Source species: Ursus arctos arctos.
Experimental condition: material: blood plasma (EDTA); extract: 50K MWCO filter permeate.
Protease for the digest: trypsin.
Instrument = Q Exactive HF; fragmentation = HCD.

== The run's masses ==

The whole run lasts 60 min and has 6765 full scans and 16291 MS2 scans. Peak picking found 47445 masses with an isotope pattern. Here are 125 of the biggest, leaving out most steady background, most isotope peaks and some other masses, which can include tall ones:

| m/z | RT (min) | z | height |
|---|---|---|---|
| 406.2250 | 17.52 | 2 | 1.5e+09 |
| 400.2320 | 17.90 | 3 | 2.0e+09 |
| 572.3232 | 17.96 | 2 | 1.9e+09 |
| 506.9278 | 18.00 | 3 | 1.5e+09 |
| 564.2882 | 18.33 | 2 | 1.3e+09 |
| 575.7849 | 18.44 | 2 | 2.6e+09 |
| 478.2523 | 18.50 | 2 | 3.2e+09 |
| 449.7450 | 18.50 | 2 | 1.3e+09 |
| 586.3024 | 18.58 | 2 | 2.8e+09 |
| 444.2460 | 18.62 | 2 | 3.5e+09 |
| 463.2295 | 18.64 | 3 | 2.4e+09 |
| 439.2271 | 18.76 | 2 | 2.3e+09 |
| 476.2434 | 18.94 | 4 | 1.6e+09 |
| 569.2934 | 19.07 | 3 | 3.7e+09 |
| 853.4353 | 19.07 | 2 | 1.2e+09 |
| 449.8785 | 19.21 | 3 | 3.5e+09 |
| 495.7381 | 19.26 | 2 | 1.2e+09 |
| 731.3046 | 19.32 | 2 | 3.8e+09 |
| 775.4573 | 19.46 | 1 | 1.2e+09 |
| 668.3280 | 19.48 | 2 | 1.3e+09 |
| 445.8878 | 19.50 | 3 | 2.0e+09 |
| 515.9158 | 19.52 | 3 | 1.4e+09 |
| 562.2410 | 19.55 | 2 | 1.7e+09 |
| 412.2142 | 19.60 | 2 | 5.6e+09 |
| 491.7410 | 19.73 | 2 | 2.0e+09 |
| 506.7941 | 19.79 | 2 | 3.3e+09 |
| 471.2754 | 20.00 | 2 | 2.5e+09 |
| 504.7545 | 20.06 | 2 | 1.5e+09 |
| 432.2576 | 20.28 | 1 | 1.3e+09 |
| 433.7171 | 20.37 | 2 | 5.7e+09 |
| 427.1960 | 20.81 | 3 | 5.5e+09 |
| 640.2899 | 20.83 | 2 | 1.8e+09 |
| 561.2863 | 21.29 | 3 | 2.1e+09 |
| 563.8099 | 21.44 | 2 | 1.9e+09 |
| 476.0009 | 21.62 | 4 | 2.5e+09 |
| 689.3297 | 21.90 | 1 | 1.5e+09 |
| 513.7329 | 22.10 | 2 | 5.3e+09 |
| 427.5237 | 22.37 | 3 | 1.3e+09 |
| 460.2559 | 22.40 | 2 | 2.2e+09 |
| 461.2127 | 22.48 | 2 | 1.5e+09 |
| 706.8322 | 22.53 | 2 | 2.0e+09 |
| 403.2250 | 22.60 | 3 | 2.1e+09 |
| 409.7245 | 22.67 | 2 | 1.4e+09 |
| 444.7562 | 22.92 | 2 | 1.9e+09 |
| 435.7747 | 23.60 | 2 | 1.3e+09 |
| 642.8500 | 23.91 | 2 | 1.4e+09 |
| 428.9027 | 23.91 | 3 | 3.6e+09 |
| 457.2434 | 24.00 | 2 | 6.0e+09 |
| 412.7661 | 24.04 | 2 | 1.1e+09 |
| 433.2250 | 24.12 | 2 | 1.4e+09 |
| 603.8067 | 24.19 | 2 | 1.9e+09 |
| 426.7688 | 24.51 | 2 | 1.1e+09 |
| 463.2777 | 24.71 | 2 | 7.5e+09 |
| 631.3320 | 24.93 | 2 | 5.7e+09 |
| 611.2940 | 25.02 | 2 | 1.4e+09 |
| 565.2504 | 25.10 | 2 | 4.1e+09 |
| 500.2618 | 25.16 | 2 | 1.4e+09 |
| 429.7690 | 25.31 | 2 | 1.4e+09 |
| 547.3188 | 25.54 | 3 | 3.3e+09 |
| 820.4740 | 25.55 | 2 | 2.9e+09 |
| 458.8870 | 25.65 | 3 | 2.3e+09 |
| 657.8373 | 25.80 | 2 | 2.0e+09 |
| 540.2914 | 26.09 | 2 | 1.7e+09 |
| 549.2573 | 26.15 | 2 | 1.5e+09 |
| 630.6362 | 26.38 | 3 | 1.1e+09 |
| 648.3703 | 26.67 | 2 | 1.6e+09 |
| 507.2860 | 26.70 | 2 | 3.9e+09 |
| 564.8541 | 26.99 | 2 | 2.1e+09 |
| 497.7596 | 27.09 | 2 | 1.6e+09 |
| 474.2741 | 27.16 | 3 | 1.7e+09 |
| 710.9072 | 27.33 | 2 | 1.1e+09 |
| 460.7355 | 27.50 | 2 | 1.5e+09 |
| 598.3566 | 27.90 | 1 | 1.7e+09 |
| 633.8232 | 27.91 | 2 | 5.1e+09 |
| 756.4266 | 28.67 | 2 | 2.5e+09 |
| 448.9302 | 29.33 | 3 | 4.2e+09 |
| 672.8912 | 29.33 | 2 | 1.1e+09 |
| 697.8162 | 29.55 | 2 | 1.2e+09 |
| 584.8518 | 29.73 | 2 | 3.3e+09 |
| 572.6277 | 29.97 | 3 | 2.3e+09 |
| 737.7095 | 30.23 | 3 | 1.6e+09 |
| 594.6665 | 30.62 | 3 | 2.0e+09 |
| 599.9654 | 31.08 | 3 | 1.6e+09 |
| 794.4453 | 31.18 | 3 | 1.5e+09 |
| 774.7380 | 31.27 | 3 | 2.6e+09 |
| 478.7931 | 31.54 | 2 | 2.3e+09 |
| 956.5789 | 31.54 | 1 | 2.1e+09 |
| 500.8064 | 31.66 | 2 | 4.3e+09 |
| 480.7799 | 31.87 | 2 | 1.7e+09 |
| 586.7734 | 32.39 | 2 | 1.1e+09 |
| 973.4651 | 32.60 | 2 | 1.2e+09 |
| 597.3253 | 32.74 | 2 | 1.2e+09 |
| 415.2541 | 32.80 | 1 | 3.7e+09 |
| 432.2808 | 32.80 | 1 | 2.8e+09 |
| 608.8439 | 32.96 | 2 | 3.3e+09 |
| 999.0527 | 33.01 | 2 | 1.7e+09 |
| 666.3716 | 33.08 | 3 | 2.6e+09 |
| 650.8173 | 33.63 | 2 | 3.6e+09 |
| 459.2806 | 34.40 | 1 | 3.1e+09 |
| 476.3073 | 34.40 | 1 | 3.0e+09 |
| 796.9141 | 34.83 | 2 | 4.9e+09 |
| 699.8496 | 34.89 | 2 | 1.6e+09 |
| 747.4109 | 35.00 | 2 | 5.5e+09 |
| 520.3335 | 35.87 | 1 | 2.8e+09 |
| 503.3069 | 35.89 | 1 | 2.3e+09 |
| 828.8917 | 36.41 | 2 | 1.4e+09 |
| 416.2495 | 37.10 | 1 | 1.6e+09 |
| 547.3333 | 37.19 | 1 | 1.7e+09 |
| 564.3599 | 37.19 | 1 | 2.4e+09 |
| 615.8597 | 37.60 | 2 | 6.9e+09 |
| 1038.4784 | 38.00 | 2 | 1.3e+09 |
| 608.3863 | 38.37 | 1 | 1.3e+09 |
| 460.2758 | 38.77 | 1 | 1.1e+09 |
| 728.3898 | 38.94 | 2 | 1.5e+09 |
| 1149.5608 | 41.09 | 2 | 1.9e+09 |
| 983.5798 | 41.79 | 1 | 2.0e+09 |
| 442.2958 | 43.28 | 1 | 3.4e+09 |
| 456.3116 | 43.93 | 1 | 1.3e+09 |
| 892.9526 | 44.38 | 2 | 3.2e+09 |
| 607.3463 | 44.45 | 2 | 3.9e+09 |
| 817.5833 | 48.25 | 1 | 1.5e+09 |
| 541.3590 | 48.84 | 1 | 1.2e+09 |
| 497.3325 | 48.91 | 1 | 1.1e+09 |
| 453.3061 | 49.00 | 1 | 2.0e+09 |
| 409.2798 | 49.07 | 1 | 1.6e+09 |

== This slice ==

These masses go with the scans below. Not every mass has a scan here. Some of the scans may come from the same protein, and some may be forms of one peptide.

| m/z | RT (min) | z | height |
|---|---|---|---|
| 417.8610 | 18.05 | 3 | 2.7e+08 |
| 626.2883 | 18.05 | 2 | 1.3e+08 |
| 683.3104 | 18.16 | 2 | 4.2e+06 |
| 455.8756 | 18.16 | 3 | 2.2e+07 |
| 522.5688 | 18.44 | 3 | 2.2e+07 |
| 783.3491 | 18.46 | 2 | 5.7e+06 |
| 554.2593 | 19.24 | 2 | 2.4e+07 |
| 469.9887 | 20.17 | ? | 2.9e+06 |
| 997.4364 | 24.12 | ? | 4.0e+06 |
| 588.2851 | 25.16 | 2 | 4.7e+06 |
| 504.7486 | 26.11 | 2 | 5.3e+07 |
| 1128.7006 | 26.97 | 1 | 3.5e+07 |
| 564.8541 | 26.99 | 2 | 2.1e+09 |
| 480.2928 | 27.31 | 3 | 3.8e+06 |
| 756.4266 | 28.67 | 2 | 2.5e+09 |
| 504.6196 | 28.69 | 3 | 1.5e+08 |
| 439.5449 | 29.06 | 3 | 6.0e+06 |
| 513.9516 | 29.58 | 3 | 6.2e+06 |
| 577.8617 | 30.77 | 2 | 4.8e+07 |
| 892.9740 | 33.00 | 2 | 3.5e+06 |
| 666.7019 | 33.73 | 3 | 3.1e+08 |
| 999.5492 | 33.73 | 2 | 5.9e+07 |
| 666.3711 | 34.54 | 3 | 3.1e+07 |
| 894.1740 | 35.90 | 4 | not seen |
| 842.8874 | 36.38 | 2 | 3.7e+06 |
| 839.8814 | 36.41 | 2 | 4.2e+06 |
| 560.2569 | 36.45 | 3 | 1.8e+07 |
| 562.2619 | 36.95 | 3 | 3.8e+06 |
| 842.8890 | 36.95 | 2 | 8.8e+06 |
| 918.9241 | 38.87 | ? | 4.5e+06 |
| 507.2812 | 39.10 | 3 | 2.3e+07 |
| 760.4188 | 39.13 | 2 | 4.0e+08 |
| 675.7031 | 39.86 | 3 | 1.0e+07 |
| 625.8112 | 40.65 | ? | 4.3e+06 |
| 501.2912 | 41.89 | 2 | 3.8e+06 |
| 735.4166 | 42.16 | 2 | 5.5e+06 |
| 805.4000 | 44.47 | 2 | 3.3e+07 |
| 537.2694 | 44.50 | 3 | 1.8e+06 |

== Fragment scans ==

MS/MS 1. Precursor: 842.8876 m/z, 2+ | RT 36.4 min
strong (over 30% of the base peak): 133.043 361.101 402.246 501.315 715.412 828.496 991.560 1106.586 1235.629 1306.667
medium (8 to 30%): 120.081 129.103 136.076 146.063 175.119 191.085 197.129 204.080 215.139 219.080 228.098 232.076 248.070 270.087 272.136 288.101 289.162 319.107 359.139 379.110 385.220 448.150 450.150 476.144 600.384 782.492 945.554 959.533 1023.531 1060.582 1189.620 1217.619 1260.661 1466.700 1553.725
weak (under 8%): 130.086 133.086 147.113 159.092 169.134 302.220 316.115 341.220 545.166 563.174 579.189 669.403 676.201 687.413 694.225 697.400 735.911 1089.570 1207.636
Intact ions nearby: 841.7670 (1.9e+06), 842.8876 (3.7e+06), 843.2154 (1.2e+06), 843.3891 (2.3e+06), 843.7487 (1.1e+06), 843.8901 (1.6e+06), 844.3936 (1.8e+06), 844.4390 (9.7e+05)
Fragment assignments:
mz,ion
175.119,y1
289.162,y2
402.246,y3
501.315,y4
600.384,y5
715.412,y6
828.496,y7
991.560,y8
1106.586,y9
1235.629,y10
1306.667,y11
1466.700,y12
1553.725,y13
219.080,b2
379.110,b3
450.150,b4
579.189,b5
694.225,b6
272.136,y2-NH3
385.220,y3-NH3
697.400,y6-H2O
1089.570,y9-NH3
1217.619,y10-H2O
361.101,b3-H2O
676.201,b6-H2O
191.085,a2
204.080,internal C[+57.0215]A-CO
232.076,internal C[+57.0215]A
248.070,internal SC[+57.0215]
316.115,internal AED
319.107,internal SC[+57.0215]A
448.150,internal SC[+57.0215]AE
476.144,internal C[+57.0215]AED
133.043,Imm-C(cam)
136.076,Imm-Y
Ranking:
1) MSC[+57.0215]AEDYLS[+27.9949]VVLNR (0.90)
Protein: Albumin (ALB, A0A384C9B0, Ursus maritimus)

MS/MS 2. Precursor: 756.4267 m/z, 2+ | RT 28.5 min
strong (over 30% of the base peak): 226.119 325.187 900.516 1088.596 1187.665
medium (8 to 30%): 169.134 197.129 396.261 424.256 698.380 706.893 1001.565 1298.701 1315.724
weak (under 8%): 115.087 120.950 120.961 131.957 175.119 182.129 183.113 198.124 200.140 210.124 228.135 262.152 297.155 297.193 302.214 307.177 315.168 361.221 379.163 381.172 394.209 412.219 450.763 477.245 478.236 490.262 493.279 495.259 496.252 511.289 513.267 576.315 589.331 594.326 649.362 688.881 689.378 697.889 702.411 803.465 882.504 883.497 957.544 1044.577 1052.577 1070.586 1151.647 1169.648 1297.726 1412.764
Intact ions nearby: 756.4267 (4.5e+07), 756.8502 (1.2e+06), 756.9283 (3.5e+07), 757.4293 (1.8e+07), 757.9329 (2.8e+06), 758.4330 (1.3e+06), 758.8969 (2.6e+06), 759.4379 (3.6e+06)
Fragment assignments:
mz,ion
175.119,y1
262.152,y2
361.221,y3
490.262,y4
589.331,y5
702.411,y6
803.465,y7
900.516,y8
450.763,y8++
1001.565,y9
1088.596,y10
1187.665,y11
1315.724,y12
706.893,y13++
197.129,b2
325.187,b3
424.256,b4
511.289,b5
882.504,y8-H2O
883.497,y8-NH3
1070.586,y10-H2O
1169.648,y11-H2O
1298.701,y12-NH3
649.362,y12-H2O++
697.889,y13-H2O++
698.380,y13-NH3++
307.177,b3-H2O
493.279,b5-H2O
169.134,a2
297.193,a3
396.261,a4
198.124,internal PQ-CO
200.140,internal QV-CO
226.119,internal PQ
228.135,internal QV
297.155,internal QVS-H2O
315.168,internal QVS
412.219,internal PQVS
513.267,internal PQVST
Ranking:
1) VPQVSTPTLVEVSR (0.99)
Protein: Albumin (ALB, A0A384C9B0, Ursus maritimus)

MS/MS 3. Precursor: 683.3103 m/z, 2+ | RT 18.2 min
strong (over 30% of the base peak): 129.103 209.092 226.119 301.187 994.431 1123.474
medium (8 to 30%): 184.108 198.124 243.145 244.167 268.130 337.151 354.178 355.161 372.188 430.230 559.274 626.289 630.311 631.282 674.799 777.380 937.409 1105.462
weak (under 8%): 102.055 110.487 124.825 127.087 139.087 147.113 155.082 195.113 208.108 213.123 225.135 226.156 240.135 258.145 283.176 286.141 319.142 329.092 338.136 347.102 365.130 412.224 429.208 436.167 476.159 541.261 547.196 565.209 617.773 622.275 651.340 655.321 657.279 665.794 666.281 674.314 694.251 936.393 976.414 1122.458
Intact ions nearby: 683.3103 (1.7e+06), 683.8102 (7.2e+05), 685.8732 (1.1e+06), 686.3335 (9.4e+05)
Fragment assignments:
mz,ion
147.113,y1
244.167,y2
301.187,y3
430.230,y4
559.274,y5
630.311,y6
777.380,y7
937.409,y8
994.431,y9
1123.474,y10
626.289,y11++
243.145,b2
372.188,b3
429.208,b4
936.393,b8
1122.458,b10
129.103,y1-H2O
226.156,y2-H2O
283.176,y3-H2O
412.224,y4-H2O
541.261,y5-H2O
976.414,y9-H2O
1105.462,y10-H2O
617.773,y11-NH3++
225.135,b2-H2O
226.119,b2-NH3
354.178,b3-H2O
355.161,b3-NH3
674.799,parent-NH3++
127.087,internal GP-CO
155.082,internal GP
240.135,internal KE-H2O
258.145,internal KE
329.092,internal EGC[+57.0215]-H2O
347.102,internal EGC[+57.0215]
365.130,internal GC[+57.0215]F
436.167,internal GC[+57.0215]FA
102.055,Imm-E
Ranking:
1) NKEGC[+57.0215]FAEEGPK (0.99)
Protein: Albumin (ALB, A0A384C9B0, Ursus maritimus)

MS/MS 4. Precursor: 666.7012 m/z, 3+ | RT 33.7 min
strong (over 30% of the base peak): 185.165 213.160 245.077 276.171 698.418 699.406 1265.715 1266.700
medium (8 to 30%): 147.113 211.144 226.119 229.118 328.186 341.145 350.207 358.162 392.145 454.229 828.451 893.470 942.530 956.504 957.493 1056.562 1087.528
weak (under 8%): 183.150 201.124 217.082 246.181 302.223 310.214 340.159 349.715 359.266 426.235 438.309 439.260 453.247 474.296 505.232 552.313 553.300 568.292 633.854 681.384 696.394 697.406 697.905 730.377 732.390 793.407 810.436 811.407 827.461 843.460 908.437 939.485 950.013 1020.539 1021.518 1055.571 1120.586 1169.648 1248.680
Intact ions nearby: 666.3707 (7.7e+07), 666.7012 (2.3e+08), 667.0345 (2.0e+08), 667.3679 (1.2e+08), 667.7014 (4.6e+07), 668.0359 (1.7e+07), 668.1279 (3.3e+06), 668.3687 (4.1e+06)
Fragment assignments:
mz,ion
147.113,y1
246.181,y2
359.266,y3
474.296,y4
699.406,y6
350.207,y6++
828.451,y7
957.493,y8
1056.562,y9
1169.648,y10
1266.700,y11
633.854,y11++
697.905,y12++
893.470,y15++
950.013,y16++
213.160,b2
328.186,b3
732.390,b6
942.530,b8
810.436,y7-H2O
939.485,y8-H2O
1248.680,y11-H2O
185.165,a2
183.150,internal PL-CO
201.124,internal LD-CO
211.144,internal PL
217.082,internal DE-CO
226.119,internal PQ
229.118,internal LD
245.077,internal DE
276.171,internal FK
310.214,internal PLV
341.145,internal PQN[+0.9840]
358.162,internal LDE
392.145,internal DEF
438.309,internal KPLV
439.260,internal PLVE
454.229,internal PQN[+0.9840]L
505.232,internal LDEF
553.300,internal PQN[+0.9840]LV
Ranking:
1) VLDEFKPLVEEPQN[+0.9840]LVK (0.95)
Protein: Albumin (ALB, A0A384C9B0, Ursus maritimus)

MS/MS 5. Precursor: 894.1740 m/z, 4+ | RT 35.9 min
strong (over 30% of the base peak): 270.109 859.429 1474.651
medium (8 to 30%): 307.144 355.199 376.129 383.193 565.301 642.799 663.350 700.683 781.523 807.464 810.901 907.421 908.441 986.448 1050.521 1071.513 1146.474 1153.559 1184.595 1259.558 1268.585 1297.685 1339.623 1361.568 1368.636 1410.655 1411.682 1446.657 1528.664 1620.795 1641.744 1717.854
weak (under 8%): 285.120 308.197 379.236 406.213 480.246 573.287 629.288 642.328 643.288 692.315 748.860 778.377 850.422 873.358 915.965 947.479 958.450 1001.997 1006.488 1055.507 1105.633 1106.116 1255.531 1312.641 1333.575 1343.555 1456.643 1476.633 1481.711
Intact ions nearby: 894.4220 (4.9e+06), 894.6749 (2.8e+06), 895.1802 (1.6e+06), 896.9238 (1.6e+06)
Fragment assignments:
mz,ion
307.144,y2
406.213,y3
663.350,y5
778.377,y6
907.421,y7
1006.488,y8
1153.559,y9
1268.585,y10
1339.623,y11
1410.655,y12
1620.795,y14
810.901,y14++
1717.854,y15
859.429,y15++
573.287,y15+++
915.965,y16++
1001.997,y18++
1050.521,y19++
700.683,y19+++
376.129,b3
1361.568,b11
1474.651,b12
850.422,y15-H2O++
1343.555,b11-H2O
1456.643,b12-H2O
1333.575,a11
1446.657,a12
270.109,internal PGD
308.197,internal LPP
379.236,internal PPLA
383.193,internal LPGD
480.246,internal PGDLP
565.301,internal PPLAAD
Ranking:
1) SQC[+57.0215]LS[+27.9949]EVERDELPGDLPPLAADFVEDKEVC[+57.0215]K (0.75)
Protein: Albumin (ALB, A0A384C9B0, Ursus maritimus), if the peptide is right

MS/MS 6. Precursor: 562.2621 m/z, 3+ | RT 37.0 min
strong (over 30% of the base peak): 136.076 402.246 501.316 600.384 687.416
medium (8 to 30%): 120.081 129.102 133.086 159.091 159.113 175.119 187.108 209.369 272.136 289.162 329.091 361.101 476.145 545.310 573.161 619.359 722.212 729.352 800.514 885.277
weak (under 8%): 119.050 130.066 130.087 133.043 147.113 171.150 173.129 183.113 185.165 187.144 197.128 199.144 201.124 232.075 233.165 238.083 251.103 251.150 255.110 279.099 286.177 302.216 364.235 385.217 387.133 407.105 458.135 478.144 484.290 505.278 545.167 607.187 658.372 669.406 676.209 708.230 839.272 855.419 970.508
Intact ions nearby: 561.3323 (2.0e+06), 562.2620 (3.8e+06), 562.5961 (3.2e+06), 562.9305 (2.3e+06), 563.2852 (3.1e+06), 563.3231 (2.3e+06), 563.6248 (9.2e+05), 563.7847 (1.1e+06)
The same neutral mass as scan 1, in a different charge state. A modification may sit on another residue here, which would move the fragments between the two sites. The peaks in common include scan 1's y1, y2, y3, y4 and y5.
Fragment assignments:
mz,ion
175.119,y1
289.162,y2
402.246,y3
501.316,y4
600.384,y5
687.416,y6
407.105,b3
478.144,b4
607.187,b5
722.212,b6
885.277,b7
272.136,y2-NH3
385.217,y3-NH3
484.290,y4-NH3
669.406,y6-H2O
159.113,internal SV-CO
171.150,internal VV-CO
173.129,internal LS-CO
183.113,internal LS-H2O
187.108,internal SV
199.144,internal VV
201.124,internal LS
232.075,internal C[+57.0215]A
251.103,internal DY-CO
279.099,internal DY
286.177,internal SVV
476.145,internal C[+57.0215]AED
133.043,Imm-C(cam)
136.076,Imm-Y
Ranking:
1) [+27.9949]-MSC[+57.0215]AEDYLSVVLNR (0.60)
2) MS[+27.9949]C[+57.0215]AEDYLSVVLNR (0.30)
The doubt is over which residue is modified.
Protein: Albumin (ALB, A0A384C9B0, Ursus maritimus)

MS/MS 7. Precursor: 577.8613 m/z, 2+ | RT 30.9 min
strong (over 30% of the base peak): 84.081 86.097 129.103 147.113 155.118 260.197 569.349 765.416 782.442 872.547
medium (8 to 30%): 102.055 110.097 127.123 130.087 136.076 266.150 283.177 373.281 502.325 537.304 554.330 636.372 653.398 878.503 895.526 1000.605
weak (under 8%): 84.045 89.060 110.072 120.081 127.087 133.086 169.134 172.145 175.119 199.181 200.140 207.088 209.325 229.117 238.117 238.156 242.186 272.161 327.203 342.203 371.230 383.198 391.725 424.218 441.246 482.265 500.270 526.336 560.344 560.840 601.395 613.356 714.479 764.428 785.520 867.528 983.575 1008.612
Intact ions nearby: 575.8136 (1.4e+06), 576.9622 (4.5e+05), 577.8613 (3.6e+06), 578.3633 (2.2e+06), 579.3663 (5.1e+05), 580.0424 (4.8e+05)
Fragment assignments:
mz,ion
147.113,y1
260.197,y2
373.281,y3
502.325,y4
601.395,y5
714.479,y6
785.520,y7
872.547,y8
1000.605,y9
155.118,b1
283.177,b2
441.246,b4
554.330,b5
653.398,b6
327.203,b6++
782.442,b7
391.725,b7++
895.526,b8
1008.612,b9
129.103,y1-H2O
130.087,y1-NH3
242.186,y2-H2O
983.575,y9-NH3
266.150,b2-NH3
424.218,b4-NH3
537.304,b5-NH3
636.372,b6-NH3
764.428,b7-H2O
765.416,b7-NH3
878.503,b8-NH3
127.123,a1
526.336,a5
867.528,a8
569.349,parent-NH3++
229.117,internal VE
272.161,internal SAL
342.203,internal LVE
371.230,internal SALV
84.045,Imm-E-H2O
84.081,Imm-K-NH3
86.097,Imm-L/I
102.055,Imm-E
Ranking:
1) [+26.0157]-KQSALVELLK (0.90)
Protein: Albumin (ALB, A0A384C9B0, Ursus maritimus)

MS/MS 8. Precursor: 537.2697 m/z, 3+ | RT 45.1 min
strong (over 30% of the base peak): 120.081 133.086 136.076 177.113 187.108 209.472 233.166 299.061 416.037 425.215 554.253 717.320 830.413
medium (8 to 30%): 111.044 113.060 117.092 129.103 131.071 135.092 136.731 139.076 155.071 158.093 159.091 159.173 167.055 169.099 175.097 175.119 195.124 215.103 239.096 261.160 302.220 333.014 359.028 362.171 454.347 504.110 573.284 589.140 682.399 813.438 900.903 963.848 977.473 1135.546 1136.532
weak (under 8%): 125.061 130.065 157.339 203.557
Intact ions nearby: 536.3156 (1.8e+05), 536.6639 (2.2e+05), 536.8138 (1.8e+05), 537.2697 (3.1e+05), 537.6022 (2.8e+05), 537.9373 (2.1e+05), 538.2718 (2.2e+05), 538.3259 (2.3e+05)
Fragment assignments:
mz,ion
175.119,y1
425.215,y3
554.253,y4
717.320,y5
830.413,y6
977.473,y7
1135.546,y9
215.103,b2
362.171,b3
158.093,y1-NH3
187.108,a2
233.166,internal FL-CO
261.160,internal FL
120.081,Imm-F
136.076,Imm-Y
Ranking:
1) DVFLGTFLYEYSR (0.99)
Protein: Albumin (ALB, A0A384C9B0, Ursus maritimus)

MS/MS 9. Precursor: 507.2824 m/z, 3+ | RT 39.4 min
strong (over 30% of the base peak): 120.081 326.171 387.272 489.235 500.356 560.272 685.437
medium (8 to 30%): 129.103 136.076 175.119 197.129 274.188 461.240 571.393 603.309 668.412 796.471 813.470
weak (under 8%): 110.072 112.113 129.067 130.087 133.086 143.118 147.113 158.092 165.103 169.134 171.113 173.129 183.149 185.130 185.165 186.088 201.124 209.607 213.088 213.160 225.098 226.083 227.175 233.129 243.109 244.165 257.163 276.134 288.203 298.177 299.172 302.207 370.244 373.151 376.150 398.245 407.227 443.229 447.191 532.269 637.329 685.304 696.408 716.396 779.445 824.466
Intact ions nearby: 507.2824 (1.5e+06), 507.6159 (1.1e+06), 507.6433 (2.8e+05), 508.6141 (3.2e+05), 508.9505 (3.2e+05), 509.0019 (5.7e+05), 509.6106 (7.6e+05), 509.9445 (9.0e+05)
Fragment assignments:
mz,ion
175.119,y1
274.188,y2
387.272,y3
500.356,y4
571.393,y5
685.437,y6
197.129,b2
326.171,b3
489.235,b4
560.272,b5
158.092,y1-NH3
257.163,y2-NH3
370.244,y3-NH3
668.412,y6-NH3
796.471,y7-NH3
112.113,a1
169.134,a2
298.177,a3
461.240,a4
185.130,internal AL
185.165,internal LV-CO
186.088,internal NA
213.160,internal LV
227.175,internal LL
243.109,internal QN
276.134,internal FQ
299.172,internal NAL
120.081,Imm-F
136.076,Imm-Y
Ranking:
1) [+26.0157]-LGEYAFQNALLVR (0.90)
Protein: Albumin (ALB, A0A384C9B0, Ursus maritimus)

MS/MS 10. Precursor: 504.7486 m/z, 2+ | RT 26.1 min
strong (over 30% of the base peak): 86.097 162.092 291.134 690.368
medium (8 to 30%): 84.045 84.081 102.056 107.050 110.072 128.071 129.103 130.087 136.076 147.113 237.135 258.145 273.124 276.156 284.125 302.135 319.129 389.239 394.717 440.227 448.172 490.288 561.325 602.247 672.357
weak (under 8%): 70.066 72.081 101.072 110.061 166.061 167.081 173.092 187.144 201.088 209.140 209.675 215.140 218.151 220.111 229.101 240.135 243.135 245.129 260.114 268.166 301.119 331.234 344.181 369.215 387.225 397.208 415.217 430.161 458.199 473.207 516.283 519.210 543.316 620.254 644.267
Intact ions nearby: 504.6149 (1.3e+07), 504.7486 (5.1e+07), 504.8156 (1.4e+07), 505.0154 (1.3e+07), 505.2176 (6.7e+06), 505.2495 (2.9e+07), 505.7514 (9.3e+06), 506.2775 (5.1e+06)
Fragment assignments:
mz,ion
147.113,y1
276.156,y2
389.239,y3
490.288,y4
561.325,y5
690.368,y6
319.129,b2
448.172,b3
519.210,b4
620.254,b5
129.103,y1-H2O
130.087,y1-NH3
258.145,y2-H2O
237.135,y4-NH3++
543.316,y5-H2O
672.357,y6-H2O
301.119,b2-H2O
430.161,b3-H2O
602.247,b5-H2O
128.071,a1
291.134,a2
173.092,internal AT
187.144,internal TL-CO
201.088,internal EA
215.140,internal TL
243.135,internal LE
284.125,internal EAT-H2O
302.135,internal EAT
344.181,internal TLE
415.217,internal EATL
84.045,Imm-E-H2O
84.081,Imm-K-NH3
86.097,Imm-L/I
102.056,Imm-E
136.076,Imm-Y
Ranking:
1) [+26.0157]-EYEATLEK (0.80)
Protein: Albumin (ALB, A0A384C9B0, Ursus maritimus), if the peptide is right

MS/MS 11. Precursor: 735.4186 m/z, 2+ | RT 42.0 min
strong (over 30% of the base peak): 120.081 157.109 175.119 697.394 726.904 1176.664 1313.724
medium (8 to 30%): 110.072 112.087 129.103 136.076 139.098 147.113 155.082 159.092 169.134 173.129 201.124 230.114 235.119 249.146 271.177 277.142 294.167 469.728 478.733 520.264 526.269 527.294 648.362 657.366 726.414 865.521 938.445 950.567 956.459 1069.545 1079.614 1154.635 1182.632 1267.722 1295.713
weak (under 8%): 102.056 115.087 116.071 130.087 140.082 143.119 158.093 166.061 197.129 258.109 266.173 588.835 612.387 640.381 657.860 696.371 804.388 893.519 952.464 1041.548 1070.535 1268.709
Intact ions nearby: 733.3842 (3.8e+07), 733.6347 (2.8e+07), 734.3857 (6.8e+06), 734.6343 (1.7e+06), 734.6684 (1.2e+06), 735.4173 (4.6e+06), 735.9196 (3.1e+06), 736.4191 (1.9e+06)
Fragment assignments:
mz,ion
175.119,y1
950.567,y8
1079.614,y9
1176.664,y10
588.835,y10++
1313.724,y11
657.366,y11++
294.167,b2
520.264,b4
956.459,b8
478.733,b8++
1069.545,b9
1182.632,b10
1295.713,b11
648.362,b11++
157.109,y1-H2O
158.093,y1-NH3
271.177,y2-NH3
277.142,b2-NH3
938.445,b8-H2O
469.728,b8-H2O++
526.269,b9-H2O++
266.173,a2
1041.548,a9
1154.635,a10
1267.722,a11
726.414,parent-H2O++
726.904,parent-NH3++
173.129,internal SL-CO
201.124,internal SL
235.119,internal HP
102.056,Imm-E
110.072,Imm-H
112.087,Imm-R-NH3
136.076,Imm-Y
Ranking:
1) RHPEYSVSLLLR (0.99)
Protein: Albumin (ALB, A0A384C9B0, Ursus maritimus)

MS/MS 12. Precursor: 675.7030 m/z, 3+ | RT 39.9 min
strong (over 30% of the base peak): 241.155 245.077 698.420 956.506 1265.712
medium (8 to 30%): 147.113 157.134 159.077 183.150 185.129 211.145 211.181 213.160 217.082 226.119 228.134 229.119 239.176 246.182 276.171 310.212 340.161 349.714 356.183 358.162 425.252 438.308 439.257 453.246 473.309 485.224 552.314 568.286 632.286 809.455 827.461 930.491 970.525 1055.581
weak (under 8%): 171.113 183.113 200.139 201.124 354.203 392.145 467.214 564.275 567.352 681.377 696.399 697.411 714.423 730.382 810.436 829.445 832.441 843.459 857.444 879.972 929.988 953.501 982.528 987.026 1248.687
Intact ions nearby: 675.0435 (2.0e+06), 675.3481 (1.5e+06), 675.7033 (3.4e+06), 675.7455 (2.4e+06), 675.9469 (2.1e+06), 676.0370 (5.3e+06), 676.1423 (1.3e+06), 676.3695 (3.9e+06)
Fragment assignments:
mz,ion
147.113,y1
246.182,y2
473.309,y4
698.420,y6
349.714,y6++
827.461,y7
956.506,y8
1055.581,y9
1265.712,y11
697.411,y12++
241.155,b2
356.183,b3
485.224,b4
857.444,b7
970.525,b8
809.455,y7-H2O
810.436,y7-NH3
1248.687,y11-NH3
467.214,b4-H2O
953.501,b8-NH3
213.160,a2
829.445,a7
183.150,internal PL-CO
200.139,internal NL-CO
201.124,internal LD-CO
211.145,internal PL
217.082,internal DE-CO
226.119,internal PQ
228.134,internal NL
229.119,internal LD
245.077,internal DE
276.171,internal FK
310.212,internal PLV
340.161,internal PQN
358.162,internal LDE
392.145,internal DEF
438.308,internal KPLV
439.257,internal PLVE
453.246,internal PQNL
552.314,internal PQNLV
Ranking:
1) [+27.9949]-VLDEFKPLVEEPQNLVK (0.85)
Protein: Albumin (ALB, A0A384C9B0, Ursus maritimus)

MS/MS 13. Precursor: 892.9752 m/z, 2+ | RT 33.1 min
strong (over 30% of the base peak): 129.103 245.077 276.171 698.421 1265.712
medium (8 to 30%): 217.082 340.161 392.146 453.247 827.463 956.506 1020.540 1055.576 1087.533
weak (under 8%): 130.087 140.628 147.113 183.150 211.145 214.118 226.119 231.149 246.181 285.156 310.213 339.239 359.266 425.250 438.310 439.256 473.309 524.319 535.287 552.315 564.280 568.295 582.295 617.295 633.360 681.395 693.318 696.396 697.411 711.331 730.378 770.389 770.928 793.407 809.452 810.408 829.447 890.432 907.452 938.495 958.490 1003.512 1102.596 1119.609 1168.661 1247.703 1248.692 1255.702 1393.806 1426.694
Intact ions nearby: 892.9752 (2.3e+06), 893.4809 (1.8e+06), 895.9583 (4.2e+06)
Relative to scan 4, this peptide measures about 213.15 Da lighter. The peaks in common include that scan's y1, y2 and y3. Shifted by that mass: scan 4's y10 to 956.506 (y8 here).
Fragment assignments:
mz,ion
147.113,y1
246.181,y2
359.266,y3
473.309,y4
698.421,y6
827.463,y7
956.506,y8
1055.576,y9
1168.661,y10
1265.712,y11
633.360,y11++
1393.806,y12
697.411,y12++
245.077,b2
392.146,b3
617.295,b5
730.378,b6
829.447,b7
958.490,b8
1087.533,b9
1426.694,b12
770.389,b13++
129.103,y1-H2O
130.087,y1-NH3
681.395,y6-NH3
809.452,y7-H2O
938.495,y8-H2O
1247.703,y11-H2O
1248.692,y11-NH3
217.082,a2
183.150,internal PL-CO
211.145,internal PL
226.119,internal PQ
276.171,internal FK
310.213,internal PLV
339.239,internal KPL
340.161,internal PQN
438.310,internal KPLV
439.256,internal PLVE
453.247,internal PQNL
552.315,internal PQNLV
568.295,internal PLVEE
Ranking:
1) DEFKPLVEEPQNLVK (0.99)
Protein: Albumin (ALB, A0A384C9B0, Ursus maritimus)

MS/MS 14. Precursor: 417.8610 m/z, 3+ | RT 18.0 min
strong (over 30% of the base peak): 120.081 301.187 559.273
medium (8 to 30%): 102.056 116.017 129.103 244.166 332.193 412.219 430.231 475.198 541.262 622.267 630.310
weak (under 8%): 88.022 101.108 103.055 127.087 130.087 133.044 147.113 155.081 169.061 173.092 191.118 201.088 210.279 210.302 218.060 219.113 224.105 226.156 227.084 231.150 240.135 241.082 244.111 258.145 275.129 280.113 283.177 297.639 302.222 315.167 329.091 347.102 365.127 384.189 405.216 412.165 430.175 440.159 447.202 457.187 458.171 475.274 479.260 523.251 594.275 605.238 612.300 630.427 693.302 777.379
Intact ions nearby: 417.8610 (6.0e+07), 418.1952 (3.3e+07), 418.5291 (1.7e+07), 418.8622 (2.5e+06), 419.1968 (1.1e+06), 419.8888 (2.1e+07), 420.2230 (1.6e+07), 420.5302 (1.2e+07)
Relative to scan 3, the neutral mass is about 114.04 Da lighter. The peaks in common include that scan's y1, y2, y3, y4, y5, y6 and y7. Moved by the same mass: that scan's b3 to 258.145 (b2 here), b4 to 315.167 (b3 here).
Fragment assignments:
mz,ion
147.113,y1
244.166,y2
301.187,y3
430.231,y4
559.273,y5
630.310,y6
777.379,y7
258.145,b2
315.167,b3
475.198,b4
622.267,b5
693.302,b6
129.103,y1-H2O
130.087,y1-NH3
226.156,y2-H2O
283.177,y3-H2O
412.219,y4-H2O
541.262,y5-H2O
612.300,y6-H2O
240.135,b2-H2O
457.187,b4-H2O
458.171,b4-NH3
605.238,b5-NH3
101.108,a1
447.202,a4
594.275,a5
127.087,internal GP-CO
155.081,internal GP
173.092,internal AE-CO
191.118,internal FA-CO
201.088,internal AE
218.060,internal GC[+57.0215]
219.113,internal FA
329.091,internal EGC[+57.0215]-H2O
347.102,internal EGC[+57.0215]
365.127,internal GC[+57.0215]F
102.056,Imm-E
120.081,Imm-F
133.044,Imm-C(cam)
Ranking:
1) KEGC[+57.0215]FAEEGPK (0.99)
Protein: Albumin (ALB, A0A384C9B0, Ursus maritimus)

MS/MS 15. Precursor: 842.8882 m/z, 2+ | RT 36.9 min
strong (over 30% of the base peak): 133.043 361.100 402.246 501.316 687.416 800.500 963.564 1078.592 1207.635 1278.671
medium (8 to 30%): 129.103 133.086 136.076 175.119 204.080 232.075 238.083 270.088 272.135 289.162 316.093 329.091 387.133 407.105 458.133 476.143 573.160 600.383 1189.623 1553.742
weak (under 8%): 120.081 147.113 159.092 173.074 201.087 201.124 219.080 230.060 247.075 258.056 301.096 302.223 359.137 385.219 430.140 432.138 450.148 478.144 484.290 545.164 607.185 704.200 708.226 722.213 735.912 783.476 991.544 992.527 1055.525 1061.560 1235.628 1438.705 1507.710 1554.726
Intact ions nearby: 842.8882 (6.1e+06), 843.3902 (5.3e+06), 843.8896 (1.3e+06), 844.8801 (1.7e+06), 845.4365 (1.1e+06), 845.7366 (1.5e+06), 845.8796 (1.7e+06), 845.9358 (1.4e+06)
The same precursor as scan 1. A modification may sit on another residue here, which would move the fragments between the two sites. Recurring here: that scan's y1, y2, y3, y4, y5 and y13.
Fragment assignments:
mz,ion
175.119,y1
289.162,y2
402.246,y3
501.316,y4
600.383,y5
687.416,y6
800.500,y7
963.564,y8
1078.592,y9
1207.635,y10
1278.671,y11
1438.705,y12
1553.742,y13
247.075,b2
407.105,b3
478.144,b4
607.185,b5
722.213,b6
272.135,y2-NH3
385.219,y3-NH3
484.290,y4-NH3
783.476,y7-NH3
1061.560,y9-NH3
1189.623,y10-H2O
704.200,b6-H2O
219.080,a2
450.148,a4
201.087,internal AE
201.124,internal LS
204.080,internal C[+57.0215]A-CO
232.075,internal C[+57.0215]A
476.143,internal S[+27.9949]C[+57.0215]AE
133.043,Imm-C(cam)
136.076,Imm-Y
Ranking:
1) MS[+27.9949]C[+57.0215]AEDYLSVVLNR (0.65)
2) [+27.9949]-MSC[+57.0215]AEDYLSVVLNR (0.25)
The doubt is over which residue is modified.
Protein: Albumin (ALB, A0A384C9B0, Ursus maritimus)

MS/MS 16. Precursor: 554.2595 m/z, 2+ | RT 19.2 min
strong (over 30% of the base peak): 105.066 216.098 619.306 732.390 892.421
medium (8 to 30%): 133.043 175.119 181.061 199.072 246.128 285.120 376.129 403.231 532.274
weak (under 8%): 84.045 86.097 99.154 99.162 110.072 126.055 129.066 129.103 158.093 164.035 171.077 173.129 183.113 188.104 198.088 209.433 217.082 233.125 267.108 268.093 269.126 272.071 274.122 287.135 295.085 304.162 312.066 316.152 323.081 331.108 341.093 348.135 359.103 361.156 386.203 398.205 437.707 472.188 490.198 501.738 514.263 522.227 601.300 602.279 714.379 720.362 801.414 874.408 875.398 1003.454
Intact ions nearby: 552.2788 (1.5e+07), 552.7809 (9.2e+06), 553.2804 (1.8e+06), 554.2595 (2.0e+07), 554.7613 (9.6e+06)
Fragment assignments:
mz,ion
175.119,y1
304.162,y2
403.231,y3
532.274,y4
619.306,y5
732.390,y6
892.421,y7
216.098,b2
376.129,b3
158.093,y1-NH3
287.135,y2-NH3
386.203,y3-NH3
514.263,y4-H2O
601.300,y5-H2O
602.279,y5-NH3
714.379,y6-H2O
874.408,y7-H2O
875.398,y7-NH3
437.707,y7-H2O++
1003.454,y8-NH3
501.738,y8-H2O++
198.088,b2-H2O
199.072,b2-NH3
359.103,b3-NH3
472.188,b4-NH3
188.104,a2
348.135,a3
217.082,internal SE
246.128,internal C[+57.0215]L-CO
274.122,internal C[+57.0215]L
316.152,internal SEV
361.156,internal C[+57.0215]LS
490.198,internal C[+57.0215]LSE
84.045,Imm-E-H2O
86.097,Imm-L/I
133.043,Imm-C(cam)
Ranking:
1) SQC[+57.0215]LSEVER (0.99)
Protein: Albumin (ALB, A0A384C9B0, Ursus maritimus)

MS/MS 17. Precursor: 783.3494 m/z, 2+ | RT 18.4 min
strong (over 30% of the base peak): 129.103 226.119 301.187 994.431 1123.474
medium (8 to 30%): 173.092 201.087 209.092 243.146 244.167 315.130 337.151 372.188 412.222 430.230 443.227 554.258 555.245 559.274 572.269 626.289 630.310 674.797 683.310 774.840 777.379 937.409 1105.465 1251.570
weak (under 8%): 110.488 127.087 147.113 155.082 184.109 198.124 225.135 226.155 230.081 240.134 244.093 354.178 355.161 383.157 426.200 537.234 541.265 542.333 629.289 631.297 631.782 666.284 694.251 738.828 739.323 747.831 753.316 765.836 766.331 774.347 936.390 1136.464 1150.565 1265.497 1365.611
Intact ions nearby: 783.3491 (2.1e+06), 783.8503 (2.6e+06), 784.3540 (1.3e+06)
Relative to scan 3, the neutral mass is about 200.08 Da heavier. The peaks in common include scan 3's y4, y5, y6, y7, y8, y9, y10 and y11++. Shifted by that mass: that scan's b2 to 443.227 (b4 here), b3 to 572.269 (b5 here), b4 to 629.289 (b6 here), b8 to 1136.464 (b10 here).
Fragment assignments:
mz,ion
147.113,y1
244.167,y2
301.187,y3
430.230,y4
559.274,y5
630.310,y6
777.379,y7
937.409,y8
994.431,y9
1123.474,y10
1251.570,y11
626.289,y11++
1365.611,y12
683.310,y12++
747.831,y13++
201.087,b2
315.130,b3
443.227,b4
572.269,b5
629.289,b6
936.390,b8
1136.464,b10
129.103,y1-H2O
226.155,y2-H2O
412.222,y4-H2O
541.265,y5-H2O
1105.465,y10-H2O
674.797,y12-NH3++
738.828,y13-H2O++
739.323,y13-NH3++
426.200,b4-NH3
554.258,b5-H2O
555.245,b5-NH3
173.092,a2
774.347,parent-H2O++
774.840,parent-NH3++
127.087,internal GP-CO
155.082,internal GP
243.146,internal NK
244.093,internal EN
354.178,internal ENK-H2O
372.188,internal ENK
Ranking:
1) AENKEGC[+57.0215]FAEEGPK (0.99)
Protein: Albumin (ALB, A0A384C9B0, Ursus maritimus)

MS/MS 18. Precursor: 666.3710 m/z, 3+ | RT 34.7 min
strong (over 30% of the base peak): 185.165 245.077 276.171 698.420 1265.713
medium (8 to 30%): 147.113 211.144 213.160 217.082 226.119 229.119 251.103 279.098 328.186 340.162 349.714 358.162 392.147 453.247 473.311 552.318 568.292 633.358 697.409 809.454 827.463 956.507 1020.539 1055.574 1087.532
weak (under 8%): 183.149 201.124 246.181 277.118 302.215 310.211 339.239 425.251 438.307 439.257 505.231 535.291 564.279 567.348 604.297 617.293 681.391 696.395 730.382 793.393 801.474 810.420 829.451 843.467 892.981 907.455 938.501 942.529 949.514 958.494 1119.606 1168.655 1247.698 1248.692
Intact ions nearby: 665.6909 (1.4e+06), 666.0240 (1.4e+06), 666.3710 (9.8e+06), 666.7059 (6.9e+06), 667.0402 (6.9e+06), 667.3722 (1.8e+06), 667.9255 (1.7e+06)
Compared with scan 4, this peptide measures about 0.99 Da lighter. The peaks in common include scan 4's b2, b3, b8, y1 and y2. Moved by the same mass, divided by the ion's charge: that scan's y4 to 473.311, y6 to 698.420, y6++ to 349.714, y7 to 827.463, y8 to 956.507.
Fragment assignments:
mz,ion
147.113,y1
246.181,y2
473.311,y4
698.420,y6
349.714,y6++
827.463,y7
956.507,y8
1055.574,y9
1168.655,y10
1265.713,y11
633.358,y11++
697.409,y12++
892.981,y15++
949.514,y16++
213.160,b2
328.186,b3
604.297,b5
829.451,b7
942.529,b8
681.391,y6-NH3
809.454,y7-H2O
938.501,y8-H2O
1247.698,y11-H2O
1248.692,y11-NH3
185.165,a2
183.149,internal PL-CO
201.124,internal LD-CO
211.144,internal PL
217.082,internal DE-CO
226.119,internal PQ
229.119,internal LD
245.077,internal DE
276.171,internal FK
277.118,internal EF
310.211,internal PLV
339.239,internal KPL
340.162,internal PQN
358.162,internal LDE
392.147,internal DEF
438.307,internal KPLV
439.257,internal PLVE
453.247,internal PQNL
505.231,internal LDEF
552.318,internal PQNLV
Ranking:
1) VLDEFKPLVEEPQNLVK (0.99)
Protein: Albumin (ALB, A0A384C9B0, Ursus maritimus)

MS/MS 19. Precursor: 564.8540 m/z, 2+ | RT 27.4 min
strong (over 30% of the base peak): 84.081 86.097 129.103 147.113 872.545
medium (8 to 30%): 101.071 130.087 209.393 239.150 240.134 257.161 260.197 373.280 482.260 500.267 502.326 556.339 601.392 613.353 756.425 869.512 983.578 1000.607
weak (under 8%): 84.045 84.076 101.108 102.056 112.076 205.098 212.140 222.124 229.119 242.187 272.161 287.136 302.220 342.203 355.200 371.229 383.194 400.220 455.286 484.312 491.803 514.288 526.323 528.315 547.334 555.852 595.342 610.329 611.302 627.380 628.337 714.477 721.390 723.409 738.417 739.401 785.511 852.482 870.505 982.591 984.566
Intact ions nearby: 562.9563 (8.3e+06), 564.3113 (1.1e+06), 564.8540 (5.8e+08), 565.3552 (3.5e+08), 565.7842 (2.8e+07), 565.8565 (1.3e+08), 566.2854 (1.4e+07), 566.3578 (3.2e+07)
Relative to scan 7, the neutral mass is about 26.01 Da lighter. Recurring here: scan 7's y2, y3, y4, y5, y6, y7, y8 and y9. Moved by the same mass: that scan's b2 to 257.161, b5 to 528.315, b6 to 627.380, b7 to 756.425, b8 to 869.512.
Fragment assignments:
mz,ion
147.113,y1
260.197,y2
373.280,y3
502.326,y4
601.392,y5
714.477,y6
785.511,y7
872.545,y8
1000.607,y9
257.161,b2
528.315,b5
627.380,b6
756.425,b7
869.512,b8
982.591,b9
491.803,b9++
129.103,y1-H2O
130.087,y1-NH3
242.187,y2-H2O
484.312,y4-H2O
983.578,y9-NH3
239.150,b2-H2O
240.134,b2-NH3
738.417,b7-H2O
739.401,b7-NH3
852.482,b8-NH3
101.108,a1
555.852,parent-H2O++
556.339,parent-NH3++
229.119,internal VE
272.161,internal SAL
287.136,internal QSA
342.203,internal LVE
371.229,internal SALV
400.220,internal QSAL
455.286,internal LVEL
84.045,Imm-E-H2O
84.081,Imm-K-NH3
86.097,Imm-L/I
101.071,Imm-Q
102.056,Imm-E
Ranking:
1) KQSALVELLK (0.99)
Protein: Albumin (ALB, A0A384C9B0, Ursus maritimus)

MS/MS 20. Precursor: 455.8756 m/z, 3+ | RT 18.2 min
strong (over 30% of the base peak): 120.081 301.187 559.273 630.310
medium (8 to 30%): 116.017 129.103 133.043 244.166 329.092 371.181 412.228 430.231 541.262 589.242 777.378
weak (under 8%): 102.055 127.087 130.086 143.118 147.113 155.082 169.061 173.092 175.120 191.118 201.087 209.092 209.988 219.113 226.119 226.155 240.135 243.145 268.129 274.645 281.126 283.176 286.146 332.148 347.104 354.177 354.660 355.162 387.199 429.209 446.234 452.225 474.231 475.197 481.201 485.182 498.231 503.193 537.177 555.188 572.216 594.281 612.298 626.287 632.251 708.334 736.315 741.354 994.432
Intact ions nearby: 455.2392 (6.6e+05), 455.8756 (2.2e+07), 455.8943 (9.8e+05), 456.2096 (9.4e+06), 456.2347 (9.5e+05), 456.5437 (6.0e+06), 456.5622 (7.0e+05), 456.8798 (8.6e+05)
The same neutral mass as scan 3, in a different charge state and at about the same time. Shared peaks include that scan's y2, y3, y4, y5, y6, y7, y9 and y11++.
Fragment assignments:
mz,ion
147.113,y1
244.166,y2
301.187,y3
430.231,y4
559.273,y5
630.310,y6
777.378,y7
994.432,y9
332.148,y9+++
626.287,y11++
243.145,b2
429.209,b4
589.242,b5
736.315,b6
129.103,y1-H2O
130.086,y1-NH3
226.155,y2-H2O
283.176,y3-H2O
541.262,y5-H2O
612.298,y6-H2O
226.119,b2-NH3
354.177,b3-H2O
355.162,b3-NH3
572.216,b5-NH3
127.087,internal GP-CO
155.082,internal GP
173.092,internal AE-CO
191.118,internal FA-CO
201.087,internal AE
219.113,internal FA
329.092,internal EGC[+57.0215]-H2O
347.104,internal EGC[+57.0215]
475.197,internal KEGC[+57.0215]
102.055,Imm-E
120.081,Imm-F
133.043,Imm-C(cam)
Ranking:
1) NKEGC[+57.0215]FAEEGPK (0.99)
Protein: Albumin (ALB, A0A384C9B0, Ursus maritimus)

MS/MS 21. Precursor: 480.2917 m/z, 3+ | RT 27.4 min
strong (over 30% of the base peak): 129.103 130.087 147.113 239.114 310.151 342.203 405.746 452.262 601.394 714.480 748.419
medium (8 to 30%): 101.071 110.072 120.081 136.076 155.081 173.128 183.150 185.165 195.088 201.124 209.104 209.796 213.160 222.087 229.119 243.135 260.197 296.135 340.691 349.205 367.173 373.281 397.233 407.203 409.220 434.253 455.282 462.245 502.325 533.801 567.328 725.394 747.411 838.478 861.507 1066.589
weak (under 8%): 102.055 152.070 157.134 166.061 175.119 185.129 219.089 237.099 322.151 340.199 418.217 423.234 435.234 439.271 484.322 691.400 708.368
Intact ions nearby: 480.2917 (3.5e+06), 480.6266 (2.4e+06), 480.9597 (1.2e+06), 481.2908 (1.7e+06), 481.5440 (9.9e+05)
Compared with scan 19, this peptide measures about 310.16 Da heavier. Shared peaks include scan 19's y1, y2, y3, y4, y5 and y6. Shifted by that mass: scan 19's b2 to 567.328 (b5 here), b5 to 838.478 (b8 here), b7 to 1066.589 (b10 here).
Fragment assignments:
mz,ion
147.113,y1
260.197,y2
373.281,y3
502.325,y4
601.394,y5
714.480,y6
439.271,b4
567.328,b5
725.394,b7
838.478,b8
1066.589,b10
533.801,b10++
129.103,y1-H2O
130.087,y1-NH3
484.322,y4-H2O
708.368,b7-NH3
155.081,a2
342.203,internal LVE
101.071,Imm-Q
102.055,Imm-E
Ranking:
1) [-17.0265]-QAKKQSALVELLK (0.99)
Protein: Albumin (ALB, A0A384C9B0, Ursus maritimus)

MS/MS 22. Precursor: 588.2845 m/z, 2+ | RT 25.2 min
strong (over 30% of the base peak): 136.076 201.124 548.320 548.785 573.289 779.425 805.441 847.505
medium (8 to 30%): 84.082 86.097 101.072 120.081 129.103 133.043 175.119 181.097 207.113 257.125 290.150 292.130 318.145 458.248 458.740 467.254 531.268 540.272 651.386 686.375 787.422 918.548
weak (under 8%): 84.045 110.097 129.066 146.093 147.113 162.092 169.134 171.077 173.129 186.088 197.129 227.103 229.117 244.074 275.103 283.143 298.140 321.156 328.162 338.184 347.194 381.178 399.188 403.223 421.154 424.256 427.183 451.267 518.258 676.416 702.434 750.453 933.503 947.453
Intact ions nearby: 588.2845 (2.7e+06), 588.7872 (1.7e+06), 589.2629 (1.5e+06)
Fragment assignments:
mz,ion
147.113,y1
347.194,y3
573.289,y5
686.375,y6
787.422,y7
947.453,y8
229.117,b2
129.103,y1-H2O
201.124,a2
84.045,Imm-E-H2O
84.082,Imm-K-NH3
86.097,Imm-L/I
133.043,Imm-C(cam)
Ranking:
1) DLC[+57.0215]TLPEAEK (0.85)
Protein: Albumin (ALB, A0A384C9B0, Ursus maritimus)

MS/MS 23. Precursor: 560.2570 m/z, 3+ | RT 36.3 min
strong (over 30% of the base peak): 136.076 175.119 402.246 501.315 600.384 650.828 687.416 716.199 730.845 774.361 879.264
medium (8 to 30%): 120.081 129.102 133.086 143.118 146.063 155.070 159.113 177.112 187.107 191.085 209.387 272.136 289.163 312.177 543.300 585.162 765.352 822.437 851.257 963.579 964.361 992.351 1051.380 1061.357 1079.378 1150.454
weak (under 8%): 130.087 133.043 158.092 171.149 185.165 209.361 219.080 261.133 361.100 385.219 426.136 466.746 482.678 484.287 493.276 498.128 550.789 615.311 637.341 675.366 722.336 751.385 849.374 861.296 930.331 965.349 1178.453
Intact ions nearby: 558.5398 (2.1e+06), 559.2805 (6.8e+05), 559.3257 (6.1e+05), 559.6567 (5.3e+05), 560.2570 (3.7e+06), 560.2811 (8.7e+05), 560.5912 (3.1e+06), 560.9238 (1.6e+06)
Relative to scan 1, the neutral mass is about 6.01 Da lighter. The peaks in common include that scan's b2, y1, y2, y3, y4 and y5.
Fragment assignments:
mz,ion
175.119,y1
289.163,y2
402.246,y3
501.315,y4
600.384,y5
687.416,y6
550.789,y9++
615.311,y10++
650.828,y11++
730.845,y12++
774.361,y13++
219.080,b2
716.199,b6
879.264,b7
992.351,b8
1079.378,b9
1178.453,b10
158.092,y1-NH3
272.136,y2-NH3
385.219,y3-NH3
484.287,y4-NH3
722.336,y12-NH3++
765.352,y13-H2O++
361.100,b3-H2O
191.085,a2
1051.380,a9
1150.454,a10
159.113,internal SV-CO
187.107,internal SV
498.128,internal C[+57.0215]AED[+21.9819]
133.043,Imm-C(cam)
136.076,Imm-Y
Ranking:
1) MSC[+57.0215]AEDYLSVVLNR + a sodium ion in place of a proton (+21.982 Da) (site open) (0.90)
Protein: Albumin (ALB, A0A384C9B0, Ursus maritimus)

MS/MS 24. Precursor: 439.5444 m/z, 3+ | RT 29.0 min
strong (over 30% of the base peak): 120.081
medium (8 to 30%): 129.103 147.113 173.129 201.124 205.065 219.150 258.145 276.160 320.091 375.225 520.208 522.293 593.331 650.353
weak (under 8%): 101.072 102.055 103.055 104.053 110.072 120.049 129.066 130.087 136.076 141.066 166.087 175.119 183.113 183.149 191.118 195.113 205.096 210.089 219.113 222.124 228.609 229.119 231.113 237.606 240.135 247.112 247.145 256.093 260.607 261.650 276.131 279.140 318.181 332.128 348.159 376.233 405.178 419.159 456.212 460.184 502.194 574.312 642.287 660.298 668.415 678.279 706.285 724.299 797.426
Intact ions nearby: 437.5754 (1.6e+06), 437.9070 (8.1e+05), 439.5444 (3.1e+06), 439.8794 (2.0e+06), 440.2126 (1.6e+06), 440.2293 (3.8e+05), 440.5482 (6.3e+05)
Fragment assignments: -
Ranking: no reliable match

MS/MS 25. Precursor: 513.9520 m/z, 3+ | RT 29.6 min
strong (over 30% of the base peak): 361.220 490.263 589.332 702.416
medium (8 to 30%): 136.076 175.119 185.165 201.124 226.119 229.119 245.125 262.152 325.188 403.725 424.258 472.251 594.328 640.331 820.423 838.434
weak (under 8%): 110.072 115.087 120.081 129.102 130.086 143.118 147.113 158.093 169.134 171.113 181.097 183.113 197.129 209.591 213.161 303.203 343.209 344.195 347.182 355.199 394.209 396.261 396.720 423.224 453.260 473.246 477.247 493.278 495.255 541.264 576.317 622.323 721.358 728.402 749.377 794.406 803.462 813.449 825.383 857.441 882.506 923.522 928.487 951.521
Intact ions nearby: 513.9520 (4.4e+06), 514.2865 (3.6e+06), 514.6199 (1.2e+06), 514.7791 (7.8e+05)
Relative to scan 2, the neutral mass is about 28.00 Da heavier. The peaks in common include scan 2's b4, y1, y2, y3, y4, y5, y6 and y7.
Fragment assignments:
mz,ion
175.119,y1
262.152,y2
361.220,y3
490.263,y4
589.332,y5
702.416,y6
803.462,y7
197.129,b2
325.188,b3
424.258,b4
640.331,b6
838.434,b8
951.521,b9
158.093,y1-NH3
245.125,y2-NH3
343.209,y3-H2O
344.195,y3-NH3
472.251,y4-H2O
882.506,y8-H2O
493.278,b5-H2O
622.323,b6-H2O
820.423,b8-H2O
169.134,a2
396.261,a4
923.522,a9
185.165,internal LV-CO
201.124,internal VE-CO
213.161,internal LV
226.119,internal PQ
229.119,internal VE
541.264,internal PQVST[+27.9949]
Ranking:
1) VPQVST[+27.9949]PTLVEVSR (0.70)
2) VPQVS[+27.9949]TPTLVEVSR (0.15)
The doubt is over which residue is modified.
Protein: Albumin (ALB, A0A384C9B0, Ursus maritimus)

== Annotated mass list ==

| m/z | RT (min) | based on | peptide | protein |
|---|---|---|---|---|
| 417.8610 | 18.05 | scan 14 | KEGC[+57.0215]FAEEGPK | ALB |
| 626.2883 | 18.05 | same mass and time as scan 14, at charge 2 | KEGC[+57.0215]FAEEGPK | ALB |
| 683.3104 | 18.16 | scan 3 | NKEGC[+57.0215]FAEEGPK | ALB |
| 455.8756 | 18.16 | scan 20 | NKEGC[+57.0215]FAEEGPK | ALB |
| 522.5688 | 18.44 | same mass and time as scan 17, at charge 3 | AENKEGC[+57.0215]FAEEGPK | ALB |
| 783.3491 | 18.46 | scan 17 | AENKEGC[+57.0215]FAEEGPK | ALB |
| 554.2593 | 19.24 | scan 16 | SQC[+57.0215]LSEVER | ALB |
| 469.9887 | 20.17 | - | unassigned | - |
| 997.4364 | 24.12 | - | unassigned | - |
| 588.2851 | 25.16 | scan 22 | DLC[+57.0215]TLPEAEK | ALB |
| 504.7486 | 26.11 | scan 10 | [+26.0157]-EYEATLEK (uncertain) | ALB, if the peptide is right |
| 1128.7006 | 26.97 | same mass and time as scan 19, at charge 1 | KQSALVELLK | ALB |
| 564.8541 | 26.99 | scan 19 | KQSALVELLK | ALB |
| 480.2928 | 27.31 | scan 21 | [-17.0265]-QAKKQSALVELLK | ALB |
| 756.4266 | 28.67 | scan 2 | VPQVSTPTLVEVSR | ALB |
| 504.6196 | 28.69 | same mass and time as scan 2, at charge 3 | VPQVSTPTLVEVSR | ALB |
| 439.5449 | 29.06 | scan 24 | unassigned | - |
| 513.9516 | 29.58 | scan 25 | VPQVST[+27.9949]PTLVEVSR (site uncertain) | ALB |
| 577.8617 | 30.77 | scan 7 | [+26.0157]-KQSALVELLK | ALB |
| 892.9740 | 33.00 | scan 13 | DEFKPLVEEPQNLVK | ALB |
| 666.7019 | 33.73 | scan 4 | VLDEFKPLVEEPQN[+0.9840]LVK | ALB |
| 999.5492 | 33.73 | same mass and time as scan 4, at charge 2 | VLDEFKPLVEEPQN[+0.9840]LVK | ALB |
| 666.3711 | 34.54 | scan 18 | VLDEFKPLVEEPQNLVK | ALB |
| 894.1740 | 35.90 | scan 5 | SQC[+57.0215]LS[+27.9949]EVERDELPGDLPPLAADFVEDKEVC[+57.0215]K (uncertain) | ALB, if the peptide is right |
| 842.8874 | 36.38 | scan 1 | MSC[+57.0215]AEDYLS[+27.9949]VVLNR | ALB |
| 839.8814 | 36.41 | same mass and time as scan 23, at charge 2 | MSC[+57.0215]AEDYLSVVLNR plus a sodium ion in place of a proton (+21.982 Da), site not determined | ALB |
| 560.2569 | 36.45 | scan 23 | MSC[+57.0215]AEDYLSVVLNR and a sodium ion in place of a proton (+21.982 Da), position not fixed by the fragments | ALB |
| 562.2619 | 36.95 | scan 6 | [+27.9949]-MSC[+57.0215]AEDYLSVVLNR (site uncertain) | ALB |
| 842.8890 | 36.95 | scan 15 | MS[+27.9949]C[+57.0215]AEDYLSVVLNR (site uncertain) | ALB |
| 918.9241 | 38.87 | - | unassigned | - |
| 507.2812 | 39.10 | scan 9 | [+26.0157]-LGEYAFQNALLVR | ALB |
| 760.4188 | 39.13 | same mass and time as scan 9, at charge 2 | [+26.0157]-LGEYAFQNALLVR | ALB |
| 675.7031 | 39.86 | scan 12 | [+27.9949]-VLDEFKPLVEEPQNLVK | ALB |
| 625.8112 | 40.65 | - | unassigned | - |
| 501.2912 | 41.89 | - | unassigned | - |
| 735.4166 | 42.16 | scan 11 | RHPEYSVSLLLR | ALB |
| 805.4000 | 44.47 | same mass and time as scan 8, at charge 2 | DVFLGTFLYEYSR | ALB |
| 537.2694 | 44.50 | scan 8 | DVFLGTFLYEYSR | ALB |

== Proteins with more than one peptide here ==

- Scans 1, 2, 3, 4, 6, 7, 8, 9, 11, 12, 13, 14, 15, 16, 17, 18, 19, 20, 21, 22, 23 and 25: 14 peptides of Albumin (ALB, A0A384C9B0, Ursus maritimus). These scans cover residues 311-319, 348-372, 397-413, 422-434, 439-452, 470-483, 536-558 and 585-598 of its 608 residues. Scans 5 and 10 may belong here too.